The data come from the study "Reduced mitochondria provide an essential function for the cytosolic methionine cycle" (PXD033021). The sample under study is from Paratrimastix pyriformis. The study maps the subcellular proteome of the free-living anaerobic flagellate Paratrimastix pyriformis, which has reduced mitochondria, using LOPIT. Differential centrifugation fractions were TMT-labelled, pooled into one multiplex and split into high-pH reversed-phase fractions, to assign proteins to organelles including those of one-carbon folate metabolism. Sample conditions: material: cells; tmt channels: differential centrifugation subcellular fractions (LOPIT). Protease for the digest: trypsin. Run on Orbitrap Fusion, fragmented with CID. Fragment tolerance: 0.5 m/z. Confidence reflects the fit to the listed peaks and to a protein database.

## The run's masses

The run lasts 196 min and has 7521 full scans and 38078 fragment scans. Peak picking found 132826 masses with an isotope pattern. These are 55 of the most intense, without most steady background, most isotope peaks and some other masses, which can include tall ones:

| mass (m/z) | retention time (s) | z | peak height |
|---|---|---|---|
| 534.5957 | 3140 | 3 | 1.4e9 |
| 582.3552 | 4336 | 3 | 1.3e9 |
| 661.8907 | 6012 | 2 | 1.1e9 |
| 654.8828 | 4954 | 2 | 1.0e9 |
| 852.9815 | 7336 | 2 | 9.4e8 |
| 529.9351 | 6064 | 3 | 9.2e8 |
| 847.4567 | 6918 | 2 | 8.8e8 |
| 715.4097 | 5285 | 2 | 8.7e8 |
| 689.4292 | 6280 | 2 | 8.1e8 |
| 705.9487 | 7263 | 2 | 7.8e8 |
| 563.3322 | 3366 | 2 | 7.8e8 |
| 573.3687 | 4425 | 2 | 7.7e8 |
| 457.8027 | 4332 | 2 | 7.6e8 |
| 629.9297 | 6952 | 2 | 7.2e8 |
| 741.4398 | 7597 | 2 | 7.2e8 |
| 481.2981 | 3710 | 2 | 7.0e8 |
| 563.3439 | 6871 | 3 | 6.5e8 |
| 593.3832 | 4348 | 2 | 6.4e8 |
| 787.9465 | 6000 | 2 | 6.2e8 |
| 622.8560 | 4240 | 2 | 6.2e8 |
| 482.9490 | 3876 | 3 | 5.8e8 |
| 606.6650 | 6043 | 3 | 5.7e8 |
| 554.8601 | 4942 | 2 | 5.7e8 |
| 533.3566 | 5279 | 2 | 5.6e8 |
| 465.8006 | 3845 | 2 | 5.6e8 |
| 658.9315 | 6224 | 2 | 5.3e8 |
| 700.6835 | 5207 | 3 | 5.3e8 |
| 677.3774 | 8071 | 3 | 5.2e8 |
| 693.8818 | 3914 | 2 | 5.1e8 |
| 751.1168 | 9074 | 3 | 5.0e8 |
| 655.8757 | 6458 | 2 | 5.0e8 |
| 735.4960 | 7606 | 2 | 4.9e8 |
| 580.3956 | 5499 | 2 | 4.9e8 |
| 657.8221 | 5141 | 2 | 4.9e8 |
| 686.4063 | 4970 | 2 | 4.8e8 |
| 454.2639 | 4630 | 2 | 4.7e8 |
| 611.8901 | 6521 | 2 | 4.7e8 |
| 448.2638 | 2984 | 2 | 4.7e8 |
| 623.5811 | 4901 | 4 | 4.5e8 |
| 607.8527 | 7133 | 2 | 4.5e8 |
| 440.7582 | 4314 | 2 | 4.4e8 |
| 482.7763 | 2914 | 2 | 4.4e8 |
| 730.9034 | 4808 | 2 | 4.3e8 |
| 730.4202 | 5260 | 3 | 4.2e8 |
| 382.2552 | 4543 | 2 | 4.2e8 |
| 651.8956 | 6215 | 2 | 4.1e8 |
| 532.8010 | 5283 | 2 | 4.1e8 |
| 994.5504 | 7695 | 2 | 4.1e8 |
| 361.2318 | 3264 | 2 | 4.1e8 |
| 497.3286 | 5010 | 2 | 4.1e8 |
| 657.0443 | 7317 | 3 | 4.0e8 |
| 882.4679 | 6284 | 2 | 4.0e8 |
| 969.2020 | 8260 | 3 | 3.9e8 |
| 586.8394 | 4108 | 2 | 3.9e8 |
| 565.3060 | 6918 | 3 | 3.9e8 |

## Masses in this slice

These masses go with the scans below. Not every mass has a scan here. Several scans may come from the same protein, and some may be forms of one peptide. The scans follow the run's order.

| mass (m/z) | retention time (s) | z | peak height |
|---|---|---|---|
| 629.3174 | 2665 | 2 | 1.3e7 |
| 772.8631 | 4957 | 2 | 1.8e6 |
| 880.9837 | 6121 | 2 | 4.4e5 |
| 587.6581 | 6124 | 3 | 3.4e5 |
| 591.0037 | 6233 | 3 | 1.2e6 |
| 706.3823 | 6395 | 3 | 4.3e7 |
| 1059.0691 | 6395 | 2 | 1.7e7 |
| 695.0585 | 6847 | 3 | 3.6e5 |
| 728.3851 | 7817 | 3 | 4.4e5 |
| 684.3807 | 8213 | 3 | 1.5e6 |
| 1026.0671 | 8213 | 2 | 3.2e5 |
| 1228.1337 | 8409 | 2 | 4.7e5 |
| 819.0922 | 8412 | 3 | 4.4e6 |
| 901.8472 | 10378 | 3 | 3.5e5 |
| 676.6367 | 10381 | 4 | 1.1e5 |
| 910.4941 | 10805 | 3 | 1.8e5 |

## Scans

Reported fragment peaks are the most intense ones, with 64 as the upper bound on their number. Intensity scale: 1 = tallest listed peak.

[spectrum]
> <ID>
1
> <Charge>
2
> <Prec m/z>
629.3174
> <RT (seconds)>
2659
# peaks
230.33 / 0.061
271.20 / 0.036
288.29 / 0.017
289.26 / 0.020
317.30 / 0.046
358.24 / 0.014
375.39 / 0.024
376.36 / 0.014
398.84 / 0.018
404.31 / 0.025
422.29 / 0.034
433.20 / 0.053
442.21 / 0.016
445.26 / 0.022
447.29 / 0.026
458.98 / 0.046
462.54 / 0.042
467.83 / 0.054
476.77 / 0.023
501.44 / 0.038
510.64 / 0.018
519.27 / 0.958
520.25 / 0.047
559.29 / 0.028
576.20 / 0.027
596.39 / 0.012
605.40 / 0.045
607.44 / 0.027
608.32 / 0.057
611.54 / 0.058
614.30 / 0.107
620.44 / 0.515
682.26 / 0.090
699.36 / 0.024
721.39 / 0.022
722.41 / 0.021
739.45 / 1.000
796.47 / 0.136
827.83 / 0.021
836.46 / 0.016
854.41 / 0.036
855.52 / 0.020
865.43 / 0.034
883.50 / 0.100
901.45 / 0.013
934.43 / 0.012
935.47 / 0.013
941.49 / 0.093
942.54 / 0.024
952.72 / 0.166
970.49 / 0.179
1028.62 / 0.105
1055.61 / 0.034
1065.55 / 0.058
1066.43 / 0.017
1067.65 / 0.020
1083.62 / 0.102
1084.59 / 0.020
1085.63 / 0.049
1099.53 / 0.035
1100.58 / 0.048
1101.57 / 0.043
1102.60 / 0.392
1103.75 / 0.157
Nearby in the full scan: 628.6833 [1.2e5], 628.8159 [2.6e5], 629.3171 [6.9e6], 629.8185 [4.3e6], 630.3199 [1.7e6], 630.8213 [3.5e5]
Labelled peaks: y2 288.29; y3 375.39; y6 739.45; y7 854.41; y8 941.49; b1 317.30; b2 404.31; b3 519.27; b4 682.26; b5 796.47; b6 883.50; b7 970.49; b8 1083.62; y2-NH3 271.20; y4-NH3 445.26; y5-NH3 559.29; y6-H2O 721.39; y7-H2O 836.46; b3-H2O 501.44; b6-H2O 865.43; b8-H2O 1065.55; a1 289.26; a8 1055.61; precursor-H2O^2+ 620.44; b3 isotope 520.25; b8-H2O isotope 1066.43; b8 isotope 1084.59
Leading candidate: (tmt)-SSDYNSSIR (confidence 0.99)
Source protein: E3 ubiquitin-protein ligase HERC2 (PAPYR_6903, A0ABQ8UH86)

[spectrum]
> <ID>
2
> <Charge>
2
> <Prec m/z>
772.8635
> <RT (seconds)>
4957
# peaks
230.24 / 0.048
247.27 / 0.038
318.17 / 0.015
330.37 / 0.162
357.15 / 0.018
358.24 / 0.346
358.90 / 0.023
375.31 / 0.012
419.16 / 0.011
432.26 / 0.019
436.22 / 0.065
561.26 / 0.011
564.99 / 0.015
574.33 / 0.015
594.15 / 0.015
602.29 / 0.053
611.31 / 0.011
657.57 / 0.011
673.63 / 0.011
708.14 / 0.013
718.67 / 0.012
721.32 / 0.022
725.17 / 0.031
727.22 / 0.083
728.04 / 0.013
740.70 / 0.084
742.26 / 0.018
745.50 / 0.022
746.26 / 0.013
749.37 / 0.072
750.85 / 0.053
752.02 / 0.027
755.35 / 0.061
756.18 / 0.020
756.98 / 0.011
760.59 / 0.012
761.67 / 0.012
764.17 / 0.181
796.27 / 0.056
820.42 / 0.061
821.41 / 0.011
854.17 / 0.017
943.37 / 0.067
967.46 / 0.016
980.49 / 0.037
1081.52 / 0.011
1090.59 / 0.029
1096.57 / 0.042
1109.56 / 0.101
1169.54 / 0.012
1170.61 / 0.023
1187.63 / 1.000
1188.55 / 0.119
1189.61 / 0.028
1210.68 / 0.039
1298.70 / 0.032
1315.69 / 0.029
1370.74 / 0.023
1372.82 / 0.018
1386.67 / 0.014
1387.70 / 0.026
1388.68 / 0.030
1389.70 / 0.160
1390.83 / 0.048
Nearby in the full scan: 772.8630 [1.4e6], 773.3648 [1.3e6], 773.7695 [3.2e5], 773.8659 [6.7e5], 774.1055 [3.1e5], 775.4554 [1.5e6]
Labelled peaks: y3 436.22; y5 725.17; y6 796.27; y7 943.37; y9 1187.63; b1 358.24; b3 602.29; b4 749.37; b5 820.42; b6 980.49; b7 1109.56; b8 1210.68; b9 1370.74; y9-NH3 1170.61; a1 330.37; a4 721.32; precursor-H2O^2+ 764.17; b5 isotope 821.41; y9 isotope 1188.55
Leading candidate: (tmt)-QPFFAC(cam)ETC(cam)R (confidence 0.99)
Source protein: E3 ubiquitin-protein ligase HERC2 (PAPYR_6903, A0ABQ8UH86)

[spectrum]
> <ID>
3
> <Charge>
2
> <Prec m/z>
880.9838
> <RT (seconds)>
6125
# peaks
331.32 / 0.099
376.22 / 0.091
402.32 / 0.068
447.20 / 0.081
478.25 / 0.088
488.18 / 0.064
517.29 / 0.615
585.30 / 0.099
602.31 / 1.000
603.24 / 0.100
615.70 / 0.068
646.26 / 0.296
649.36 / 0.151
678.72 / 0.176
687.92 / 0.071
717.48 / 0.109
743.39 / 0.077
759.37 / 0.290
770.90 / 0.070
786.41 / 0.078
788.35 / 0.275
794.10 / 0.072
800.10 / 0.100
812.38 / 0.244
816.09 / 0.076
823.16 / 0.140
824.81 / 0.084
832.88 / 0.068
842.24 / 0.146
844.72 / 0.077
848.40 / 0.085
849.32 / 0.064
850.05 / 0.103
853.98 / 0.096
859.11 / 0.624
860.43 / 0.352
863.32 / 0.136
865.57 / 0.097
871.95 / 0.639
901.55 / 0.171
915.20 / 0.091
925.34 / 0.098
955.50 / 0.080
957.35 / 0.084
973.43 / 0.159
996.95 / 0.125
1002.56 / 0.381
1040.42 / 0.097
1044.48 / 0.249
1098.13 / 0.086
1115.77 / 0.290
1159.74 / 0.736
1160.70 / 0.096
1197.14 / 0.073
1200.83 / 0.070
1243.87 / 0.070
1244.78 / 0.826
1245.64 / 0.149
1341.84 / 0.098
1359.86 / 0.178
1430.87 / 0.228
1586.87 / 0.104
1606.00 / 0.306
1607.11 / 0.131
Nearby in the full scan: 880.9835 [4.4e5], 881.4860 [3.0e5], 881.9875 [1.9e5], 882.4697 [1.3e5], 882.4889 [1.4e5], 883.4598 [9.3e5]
Labelled peaks: y4 488.18; y5 602.31; y6 717.48; y7 788.35; y8 901.55; y9 1002.56; y10 1115.77; y11 1244.78; y12 1359.86; y13 1430.87; b1 331.32; b2 402.32; b3 517.29; b4 646.26; b5 759.37; b6 860.43; b7 973.43; b8 1044.48; b9 1159.74; b13 1586.87; y5-NH3 585.30; b7-H2O 955.50; precursor-H2O^2+ 871.95; y5 isotope 603.24; b9 isotope 1160.70; y11 isotope 1245.64
Leading candidate: (tmt)-TADEITIADNTVIR (confidence 0.99)
Source protein: E3 ubiquitin-protein ligase HERC2 (PAPYR_6903, A0ABQ8UH86)

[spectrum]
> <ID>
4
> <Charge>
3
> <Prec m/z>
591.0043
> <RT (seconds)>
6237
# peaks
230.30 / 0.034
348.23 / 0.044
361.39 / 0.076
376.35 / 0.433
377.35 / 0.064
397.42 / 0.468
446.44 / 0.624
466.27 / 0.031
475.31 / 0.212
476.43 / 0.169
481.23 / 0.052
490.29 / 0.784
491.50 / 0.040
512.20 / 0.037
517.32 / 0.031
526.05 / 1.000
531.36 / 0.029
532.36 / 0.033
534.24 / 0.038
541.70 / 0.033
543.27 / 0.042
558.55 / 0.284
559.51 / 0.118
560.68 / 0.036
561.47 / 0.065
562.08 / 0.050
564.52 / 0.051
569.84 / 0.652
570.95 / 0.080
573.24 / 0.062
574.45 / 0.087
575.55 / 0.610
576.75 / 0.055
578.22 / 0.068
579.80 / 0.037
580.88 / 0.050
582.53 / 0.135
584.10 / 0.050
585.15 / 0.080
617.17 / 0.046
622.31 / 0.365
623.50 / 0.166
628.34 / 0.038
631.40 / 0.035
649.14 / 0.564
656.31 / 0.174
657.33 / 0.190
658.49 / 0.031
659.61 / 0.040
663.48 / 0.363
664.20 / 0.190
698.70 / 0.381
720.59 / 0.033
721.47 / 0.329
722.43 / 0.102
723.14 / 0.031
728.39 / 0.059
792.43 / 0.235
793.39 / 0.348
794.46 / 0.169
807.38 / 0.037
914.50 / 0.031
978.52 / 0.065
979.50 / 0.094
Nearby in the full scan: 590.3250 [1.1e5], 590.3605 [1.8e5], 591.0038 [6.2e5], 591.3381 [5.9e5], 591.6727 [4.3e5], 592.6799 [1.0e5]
Labelled peaks: y1 376.35; y2 475.31; y3 622.31; y4 721.47; y5 792.43; y6 978.52; y7^2+ 558.55; y9^2+ 663.48; b3 543.27; b4 656.31; b5 793.39; b5^2+ 397.42; b6 979.50; b7^2+ 526.05; b8^2+ 575.55; b9^2+ 649.14; b10^2+ 698.70; a4 628.34; y1 isotope 377.35; y3 isotope 623.50; y4 isotope 722.43; b5 isotope 794.46
Leading candidate: (tmt)-TDPIHWAVM(ox)VK(tmt) (confidence 0.99)
Source protein: E3 ubiquitin-protein ligase HERC2 (PAPYR_6903, A0ABQ8UH86)

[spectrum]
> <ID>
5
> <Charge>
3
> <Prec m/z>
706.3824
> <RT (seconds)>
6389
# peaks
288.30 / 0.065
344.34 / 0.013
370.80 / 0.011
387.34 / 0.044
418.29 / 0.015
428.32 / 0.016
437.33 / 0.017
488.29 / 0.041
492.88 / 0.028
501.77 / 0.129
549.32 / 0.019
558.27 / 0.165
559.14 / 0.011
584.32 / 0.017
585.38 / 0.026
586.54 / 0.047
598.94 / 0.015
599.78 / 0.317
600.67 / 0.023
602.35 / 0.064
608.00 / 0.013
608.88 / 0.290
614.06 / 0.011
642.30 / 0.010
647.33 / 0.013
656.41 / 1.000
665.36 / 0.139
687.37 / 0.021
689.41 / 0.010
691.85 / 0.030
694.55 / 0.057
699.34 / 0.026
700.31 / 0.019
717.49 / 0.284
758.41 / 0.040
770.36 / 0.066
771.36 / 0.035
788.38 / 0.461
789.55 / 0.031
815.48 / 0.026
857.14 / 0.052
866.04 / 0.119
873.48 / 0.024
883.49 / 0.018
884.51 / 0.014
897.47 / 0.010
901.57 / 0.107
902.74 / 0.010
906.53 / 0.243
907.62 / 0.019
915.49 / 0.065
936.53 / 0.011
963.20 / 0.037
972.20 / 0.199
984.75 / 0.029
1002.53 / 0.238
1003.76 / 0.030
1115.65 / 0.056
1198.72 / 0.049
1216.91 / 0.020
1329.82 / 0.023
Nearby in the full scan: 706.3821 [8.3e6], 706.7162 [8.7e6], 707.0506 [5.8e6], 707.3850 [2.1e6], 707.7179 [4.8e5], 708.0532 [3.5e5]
Relative to scan 3, the neutral mass is about 356.17 Da heavier. Recurring here: that scan's y4, y5, y6, y7 and y8. Shifted by that mass: scan 3's b1 to 687.37 (b5 here), b3 to 873.48 (b7 here), b7 to 1329.82 (b11 here).
Labelled peaks: y2 288.30; y3 387.34; y4 488.29; y5 602.35; y6 717.49; y7 788.38; y8 901.57; y9^2+ 501.77; b4 586.54; b5 687.37; b7 873.48; b10^2+ 608.88; b11 1329.82; b11^2+ 665.36; b14^2+ 815.48; b15^2+ 866.04; b16^2+ 915.49; b17^2+ 972.20; y5-NH3 585.38; y6-H2O 699.34; y7-H2O 770.36; b10-H2O 1198.72; b10-H2O^2+ 599.78; b11-H2O^2+ 656.41; b12-H2O^2+ 691.85; b15-H2O^2+ 857.14; b16-H2O^2+ 906.53; b17-H2O^2+ 963.20; y10^2+ or b9^2+ 558.27; b8 or y9 1002.53; y7 isotope 789.55; y8 isotope 902.74
Leading candidate: (tmt)-TSPATADEITIADNTVIR (confidence 0.99)
Source protein: E3 ubiquitin-protein ligase HERC2 (PAPYR_6903, A0ABQ8UH86)

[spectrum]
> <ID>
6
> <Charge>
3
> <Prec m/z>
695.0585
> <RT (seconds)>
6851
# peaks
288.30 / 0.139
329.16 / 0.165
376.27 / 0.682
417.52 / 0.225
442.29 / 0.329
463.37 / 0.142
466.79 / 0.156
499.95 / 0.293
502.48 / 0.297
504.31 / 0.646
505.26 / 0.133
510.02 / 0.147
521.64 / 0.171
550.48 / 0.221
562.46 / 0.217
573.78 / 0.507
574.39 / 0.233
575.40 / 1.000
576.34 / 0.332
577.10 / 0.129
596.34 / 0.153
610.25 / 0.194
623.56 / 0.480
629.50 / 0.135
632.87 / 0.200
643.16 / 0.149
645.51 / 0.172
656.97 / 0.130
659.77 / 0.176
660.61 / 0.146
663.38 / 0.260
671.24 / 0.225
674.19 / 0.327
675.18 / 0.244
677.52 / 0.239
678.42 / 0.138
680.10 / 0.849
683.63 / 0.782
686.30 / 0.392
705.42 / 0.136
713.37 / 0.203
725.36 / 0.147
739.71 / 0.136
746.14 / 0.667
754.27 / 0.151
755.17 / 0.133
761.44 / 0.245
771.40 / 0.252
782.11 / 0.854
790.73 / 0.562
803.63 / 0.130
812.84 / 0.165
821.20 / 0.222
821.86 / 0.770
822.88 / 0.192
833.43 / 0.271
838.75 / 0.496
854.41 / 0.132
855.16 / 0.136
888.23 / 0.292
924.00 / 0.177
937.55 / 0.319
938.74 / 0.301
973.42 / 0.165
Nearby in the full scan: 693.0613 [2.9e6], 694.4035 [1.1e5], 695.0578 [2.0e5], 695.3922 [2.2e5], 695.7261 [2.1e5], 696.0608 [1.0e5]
Labelled peaks: y1 376.27; y2 504.31; y3 575.40; y3^2+ 288.30; y5 761.44; y9^2+ 573.78; y10^2+ 623.56; y11^2+ 680.10; y14^2+ 821.86; b3 329.16; b4 442.29; b7 725.36; b9 937.55; b14^2+ 705.42; b16^2+ 790.73; b17^2+ 854.41; b15-H2O^2+ 746.14; y2 isotope 505.26; y3 isotope 576.34
Leading candidate: LSQIPDALVGAEQSVAQK(tmt) (confidence 0.99)
Source protein: E3 ubiquitin-protein ligase HERC2 (PAPYR_6903, A0ABQ8UH86)

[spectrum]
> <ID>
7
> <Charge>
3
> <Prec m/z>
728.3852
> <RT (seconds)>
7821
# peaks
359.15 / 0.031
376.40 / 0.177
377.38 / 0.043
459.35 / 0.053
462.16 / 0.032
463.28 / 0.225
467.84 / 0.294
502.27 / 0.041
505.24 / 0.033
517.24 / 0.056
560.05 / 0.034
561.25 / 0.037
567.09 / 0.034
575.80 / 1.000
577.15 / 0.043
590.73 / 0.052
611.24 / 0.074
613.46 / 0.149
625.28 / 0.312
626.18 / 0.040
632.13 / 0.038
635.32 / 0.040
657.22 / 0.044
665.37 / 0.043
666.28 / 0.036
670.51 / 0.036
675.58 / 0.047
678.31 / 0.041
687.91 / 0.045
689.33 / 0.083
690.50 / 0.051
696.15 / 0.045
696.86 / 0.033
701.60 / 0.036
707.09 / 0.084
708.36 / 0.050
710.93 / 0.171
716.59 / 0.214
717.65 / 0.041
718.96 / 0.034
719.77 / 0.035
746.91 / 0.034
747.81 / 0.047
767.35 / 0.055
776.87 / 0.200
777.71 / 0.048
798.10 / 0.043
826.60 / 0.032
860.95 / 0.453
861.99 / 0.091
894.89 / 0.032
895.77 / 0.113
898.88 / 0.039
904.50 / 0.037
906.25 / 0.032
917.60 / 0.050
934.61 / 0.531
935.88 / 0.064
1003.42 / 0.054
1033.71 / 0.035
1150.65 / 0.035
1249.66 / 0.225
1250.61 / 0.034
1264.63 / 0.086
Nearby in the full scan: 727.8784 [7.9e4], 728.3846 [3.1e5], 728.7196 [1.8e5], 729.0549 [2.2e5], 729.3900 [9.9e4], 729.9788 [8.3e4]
Labelled peaks: y1 376.40; y2 463.28; y6 934.61; y6^2+ 467.84; y7 1033.71; b3 561.25; b4 689.33; b6 1003.42; b7 1150.65; b7^2+ 575.80; b8 1249.66; b8^2+ 625.28; b12^2+ 860.95; b13^2+ 904.50; y6-NH3 917.60; b13-H2O^2+ 895.77; y1 isotope 377.38; b8 isotope 1250.61
Leading candidate: (tmt)-AEMQWQM(ox)VPFNLSK(tmt) (confidence 0.99)
Source protein: E3 ubiquitin-protein ligase HERC2 (PAPYR_6903, A0ABQ8UH86)

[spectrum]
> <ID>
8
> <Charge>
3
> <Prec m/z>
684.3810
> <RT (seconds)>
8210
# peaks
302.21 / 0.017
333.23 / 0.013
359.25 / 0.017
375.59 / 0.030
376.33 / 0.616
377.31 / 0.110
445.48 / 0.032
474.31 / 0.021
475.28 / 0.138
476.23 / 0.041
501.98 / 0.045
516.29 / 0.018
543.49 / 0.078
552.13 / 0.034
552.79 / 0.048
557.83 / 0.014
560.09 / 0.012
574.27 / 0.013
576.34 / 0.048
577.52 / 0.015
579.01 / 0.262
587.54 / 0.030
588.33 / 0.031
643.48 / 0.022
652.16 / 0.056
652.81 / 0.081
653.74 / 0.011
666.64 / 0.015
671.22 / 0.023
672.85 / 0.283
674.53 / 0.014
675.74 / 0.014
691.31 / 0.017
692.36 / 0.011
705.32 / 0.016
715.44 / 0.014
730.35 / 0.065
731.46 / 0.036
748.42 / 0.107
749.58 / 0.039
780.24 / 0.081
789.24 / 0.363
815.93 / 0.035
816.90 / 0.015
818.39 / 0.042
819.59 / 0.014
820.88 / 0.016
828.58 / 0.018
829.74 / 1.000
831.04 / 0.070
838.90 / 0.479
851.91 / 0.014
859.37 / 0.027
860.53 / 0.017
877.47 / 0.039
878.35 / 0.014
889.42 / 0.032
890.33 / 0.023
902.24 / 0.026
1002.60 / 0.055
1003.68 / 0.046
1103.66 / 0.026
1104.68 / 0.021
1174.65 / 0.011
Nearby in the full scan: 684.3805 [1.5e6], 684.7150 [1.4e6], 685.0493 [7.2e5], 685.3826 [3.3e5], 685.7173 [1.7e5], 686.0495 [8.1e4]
Labelled peaks: y1 376.33; y3 576.34; y5 748.42; y6 877.47; b5 818.39; b6 889.42; b7 1002.60; b7^2+ 501.98; b8 1103.66; b9 1174.65; b10^2+ 652.81; b13^2+ 789.24; b14^2+ 838.90; y6-H2O 859.37; b8-H2O^2+ 543.49; b9-H2O^2+ 579.01; b10-H2O^2+ 643.48; b14-H2O^2+ 829.74; b13-H2O^2+ or b13-NH3^2+ 780.24; y1 isotope 377.31; y3 isotope 577.52; y5 isotope 749.58; b5 isotope 819.59; y6-H2O isotope 860.53; y6 isotope 878.35; b6 isotope 890.33; b8 isotope 1104.68
Leading candidate: (tmt)-TGWMLALTAEGDTVK(tmt) (confidence 0.99)
Source protein: E3 ubiquitin-protein ligase HERC2 (PAPYR_6903, A0ABQ8UH86)

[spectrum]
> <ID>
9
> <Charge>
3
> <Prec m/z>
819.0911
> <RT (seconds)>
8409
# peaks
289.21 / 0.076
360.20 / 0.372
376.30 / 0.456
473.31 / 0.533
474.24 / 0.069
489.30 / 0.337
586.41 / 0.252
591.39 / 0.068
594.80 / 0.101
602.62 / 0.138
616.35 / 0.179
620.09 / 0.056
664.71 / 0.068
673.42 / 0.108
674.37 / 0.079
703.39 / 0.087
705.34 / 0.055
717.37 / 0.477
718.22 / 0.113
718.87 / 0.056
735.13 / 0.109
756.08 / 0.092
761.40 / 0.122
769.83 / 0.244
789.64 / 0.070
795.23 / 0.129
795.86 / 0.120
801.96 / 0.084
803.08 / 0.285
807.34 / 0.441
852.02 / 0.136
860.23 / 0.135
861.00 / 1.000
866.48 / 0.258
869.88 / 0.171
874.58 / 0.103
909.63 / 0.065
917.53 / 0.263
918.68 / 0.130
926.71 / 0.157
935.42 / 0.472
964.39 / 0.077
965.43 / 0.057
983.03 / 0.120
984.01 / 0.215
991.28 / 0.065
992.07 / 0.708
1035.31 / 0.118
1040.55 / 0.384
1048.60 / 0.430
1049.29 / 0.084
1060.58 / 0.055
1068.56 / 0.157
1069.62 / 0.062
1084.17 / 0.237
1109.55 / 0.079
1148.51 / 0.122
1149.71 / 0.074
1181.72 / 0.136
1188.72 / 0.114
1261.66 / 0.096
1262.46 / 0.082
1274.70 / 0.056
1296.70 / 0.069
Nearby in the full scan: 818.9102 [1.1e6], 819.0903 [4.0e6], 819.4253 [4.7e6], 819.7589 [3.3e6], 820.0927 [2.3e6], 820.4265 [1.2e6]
Labelled peaks: y1 376.30; y2 489.30; y5 866.48; y7 1109.55; y16^2+ 964.39; b5 761.40; b6 874.58; b8 1060.58; b10 1188.72; b10^2+ 594.80; b14^2+ 795.23; b15^2+ 861.00; b17^2+ 984.01; b18^2+ 1040.55; b15-H2O^2+ 852.02; b16-H2O^2+ 909.63; a1 289.21
Leading candidate: (tmt)-SLVMTLGEGASANEMDMLK(tmt) (confidence 0.99)
Source protein: E3 ubiquitin-protein ligase HERC2 (PAPYR_6903, A0ABQ8UH86)

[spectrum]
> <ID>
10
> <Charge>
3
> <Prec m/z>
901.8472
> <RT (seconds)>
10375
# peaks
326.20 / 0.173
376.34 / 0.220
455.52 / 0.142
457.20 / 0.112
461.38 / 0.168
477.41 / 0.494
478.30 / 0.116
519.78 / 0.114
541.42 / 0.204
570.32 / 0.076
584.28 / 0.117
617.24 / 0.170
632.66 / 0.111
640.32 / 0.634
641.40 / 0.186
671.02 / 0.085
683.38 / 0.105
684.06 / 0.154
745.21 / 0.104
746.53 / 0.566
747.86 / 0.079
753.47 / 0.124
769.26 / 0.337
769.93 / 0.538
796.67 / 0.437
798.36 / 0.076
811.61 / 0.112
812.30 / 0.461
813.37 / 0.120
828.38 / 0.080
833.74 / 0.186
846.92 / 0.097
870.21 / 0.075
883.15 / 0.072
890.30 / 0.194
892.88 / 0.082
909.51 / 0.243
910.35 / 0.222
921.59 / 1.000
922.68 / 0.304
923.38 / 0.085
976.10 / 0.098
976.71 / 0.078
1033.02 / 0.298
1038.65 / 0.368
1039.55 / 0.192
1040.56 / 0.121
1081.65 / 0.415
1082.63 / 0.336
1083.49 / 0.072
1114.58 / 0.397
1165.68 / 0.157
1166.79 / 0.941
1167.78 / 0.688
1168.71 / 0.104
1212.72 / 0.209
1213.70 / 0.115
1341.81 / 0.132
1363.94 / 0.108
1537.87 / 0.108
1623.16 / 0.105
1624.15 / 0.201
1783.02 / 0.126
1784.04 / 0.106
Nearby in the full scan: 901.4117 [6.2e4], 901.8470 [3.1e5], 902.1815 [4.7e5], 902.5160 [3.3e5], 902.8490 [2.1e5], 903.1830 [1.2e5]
Labelled peaks: y1 376.34; y2 477.41; y3 640.32; y4 753.47; y6 921.59; y6^2+ 461.38; y7 1081.65; y7^2+ 541.42; y8 1212.72; y9 1341.81; y11 1537.87; y11^2+ 769.26; y12^2+ 833.74; b3 570.32; b4 683.38; b5 796.67; b6^2+ 455.52; b7 1038.65; b8 1166.79; b9^2+ 632.66; b11^2+ 746.53; b12^2+ 812.30; b13 1783.02; b15^2+ 976.10; b16^2+ 1033.02; b17^2+ 1114.58; b13-H2O^2+ 883.15; y2 isotope 478.30; y3 isotope 641.40; y6 isotope 922.68; b7 isotope 1039.55; y7 isotope 1082.63; b8 isotope 1167.78; y8 isotope 1213.70; b13 isotope 1784.04
Leading candidate: (tmt)-VLQLLLEQPVEMC(cam)PALYTK(tmt) (confidence 0.99)
Source protein: E3 ubiquitin-protein ligase HERC2 (PAPYR_6903, A0ABQ8UH86)

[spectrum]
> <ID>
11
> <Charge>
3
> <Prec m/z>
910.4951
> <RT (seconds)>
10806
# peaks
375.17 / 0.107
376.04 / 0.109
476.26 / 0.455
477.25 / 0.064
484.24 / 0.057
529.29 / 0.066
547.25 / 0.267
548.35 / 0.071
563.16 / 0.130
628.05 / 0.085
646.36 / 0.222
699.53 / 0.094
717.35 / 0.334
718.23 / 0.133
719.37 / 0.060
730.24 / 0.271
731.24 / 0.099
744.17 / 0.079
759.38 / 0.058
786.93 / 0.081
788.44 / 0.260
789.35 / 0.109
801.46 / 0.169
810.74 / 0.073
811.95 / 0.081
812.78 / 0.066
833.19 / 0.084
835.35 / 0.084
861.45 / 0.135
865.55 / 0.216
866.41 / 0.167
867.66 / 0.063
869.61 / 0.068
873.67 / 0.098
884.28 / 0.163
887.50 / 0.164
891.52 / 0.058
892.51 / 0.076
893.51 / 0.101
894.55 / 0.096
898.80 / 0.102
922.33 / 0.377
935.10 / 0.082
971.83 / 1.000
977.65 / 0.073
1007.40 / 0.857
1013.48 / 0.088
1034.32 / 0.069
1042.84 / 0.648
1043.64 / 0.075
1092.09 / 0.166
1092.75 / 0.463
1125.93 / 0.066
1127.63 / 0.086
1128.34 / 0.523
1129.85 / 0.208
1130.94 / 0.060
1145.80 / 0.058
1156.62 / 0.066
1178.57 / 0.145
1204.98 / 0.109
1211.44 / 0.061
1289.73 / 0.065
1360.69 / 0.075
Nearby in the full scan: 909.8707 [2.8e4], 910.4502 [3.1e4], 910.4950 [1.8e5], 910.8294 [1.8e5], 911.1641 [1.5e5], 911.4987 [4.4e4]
Labelled peaks: y3 375.17; y4 476.26; y5 547.25; y6 646.36; y7 717.35; y8 788.44; y9 887.50; b14^2+ 865.55; b15^2+ 922.33; b16^2+ 971.83; b17^2+ 1007.40; b18^2+ 1042.84; b19^2+ 1092.09; b21^2+ 1178.57; y5-H2O 529.29; y4 isotope 477.25; y5 isotope 548.35; y7 isotope 718.23; y8 isotope 789.35
Leading candidate: (tmt)-NDGTLPANIYAQLELVAAVATAER (confidence 0.90)
Source protein: E3 ubiquitin-protein ligase HERC2 (PAPYR_6903, A0ABQ8UH86)

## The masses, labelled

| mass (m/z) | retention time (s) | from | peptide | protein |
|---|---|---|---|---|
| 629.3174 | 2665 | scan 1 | (tmt)-SSDYNSSIR | E3 ubiquitin-protein ligase HERC2 (A0ABQ8UH86) |
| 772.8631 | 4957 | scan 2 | (tmt)-QPFFAC(cam)ETC(cam)R | E3 ubiquitin-protein ligase HERC2 (A0ABQ8UH86) |
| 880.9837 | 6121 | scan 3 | (tmt)-TADEITIADNTVIR | E3 ubiquitin-protein ligase HERC2 (A0ABQ8UH86) |
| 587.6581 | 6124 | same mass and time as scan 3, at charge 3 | (tmt)-TADEITIADNTVIR | E3 ubiquitin-protein ligase HERC2 (A0ABQ8UH86) |
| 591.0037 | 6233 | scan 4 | (tmt)-TDPIHWAVM(ox)VK(tmt) | E3 ubiquitin-protein ligase HERC2 (A0ABQ8UH86) |
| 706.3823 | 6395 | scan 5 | (tmt)-TSPATADEITIADNTVIR | E3 ubiquitin-protein ligase HERC2 (A0ABQ8UH86) |
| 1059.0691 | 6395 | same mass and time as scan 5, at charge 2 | (tmt)-TSPATADEITIADNTVIR | E3 ubiquitin-protein ligase HERC2 (A0ABQ8UH86) |
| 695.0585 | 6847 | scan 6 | LSQIPDALVGAEQSVAQK(tmt) | E3 ubiquitin-protein ligase HERC2 (A0ABQ8UH86) |
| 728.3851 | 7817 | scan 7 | (tmt)-AEMQWQM(ox)VPFNLSK(tmt) | E3 ubiquitin-protein ligase HERC2 (A0ABQ8UH86) |
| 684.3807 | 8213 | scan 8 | (tmt)-TGWMLALTAEGDTVK(tmt) | E3 ubiquitin-protein ligase HERC2 (A0ABQ8UH86) |
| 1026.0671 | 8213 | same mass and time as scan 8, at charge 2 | (tmt)-TGWMLALTAEGDTVK(tmt) | E3 ubiquitin-protein ligase HERC2 (A0ABQ8UH86) |
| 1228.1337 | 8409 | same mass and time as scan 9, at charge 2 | (tmt)-SLVMTLGEGASANEMDMLK(tmt) | E3 ubiquitin-protein ligase HERC2 (A0ABQ8UH86) |
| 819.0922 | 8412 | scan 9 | (tmt)-SLVMTLGEGASANEMDMLK(tmt) | E3 ubiquitin-protein ligase HERC2 (A0ABQ8UH86) |
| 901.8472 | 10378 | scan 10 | (tmt)-VLQLLLEQPVEMC(cam)PALYTK(tmt) | E3 ubiquitin-protein ligase HERC2 (A0ABQ8UH86) |
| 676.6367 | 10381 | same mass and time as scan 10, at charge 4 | (tmt)-VLQLLLEQPVEMC(cam)PALYTK(tmt) | E3 ubiquitin-protein ligase HERC2 (A0ABQ8UH86) |
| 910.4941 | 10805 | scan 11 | (tmt)-NDGTLPANIYAQLELVAAVATAER | E3 ubiquitin-protein ligase HERC2 (A0ABQ8UH86) |

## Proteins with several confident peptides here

- Scans 1, 2, 3, 4, 5, 6, 7, 8, 9, 10 and 11: 11 peptides of E3 ubiquitin-protein ligase HERC2 (PAPYR_6903, A0ABQ8UH86). These scans cover residues 2144-2157, 2279-2293, 2301-2311, 2367-2384, 2437-2446, 2800-2817, 2853-2871, 3108-3116, 3189-3207 and 3276-3299 of its 4214 residues.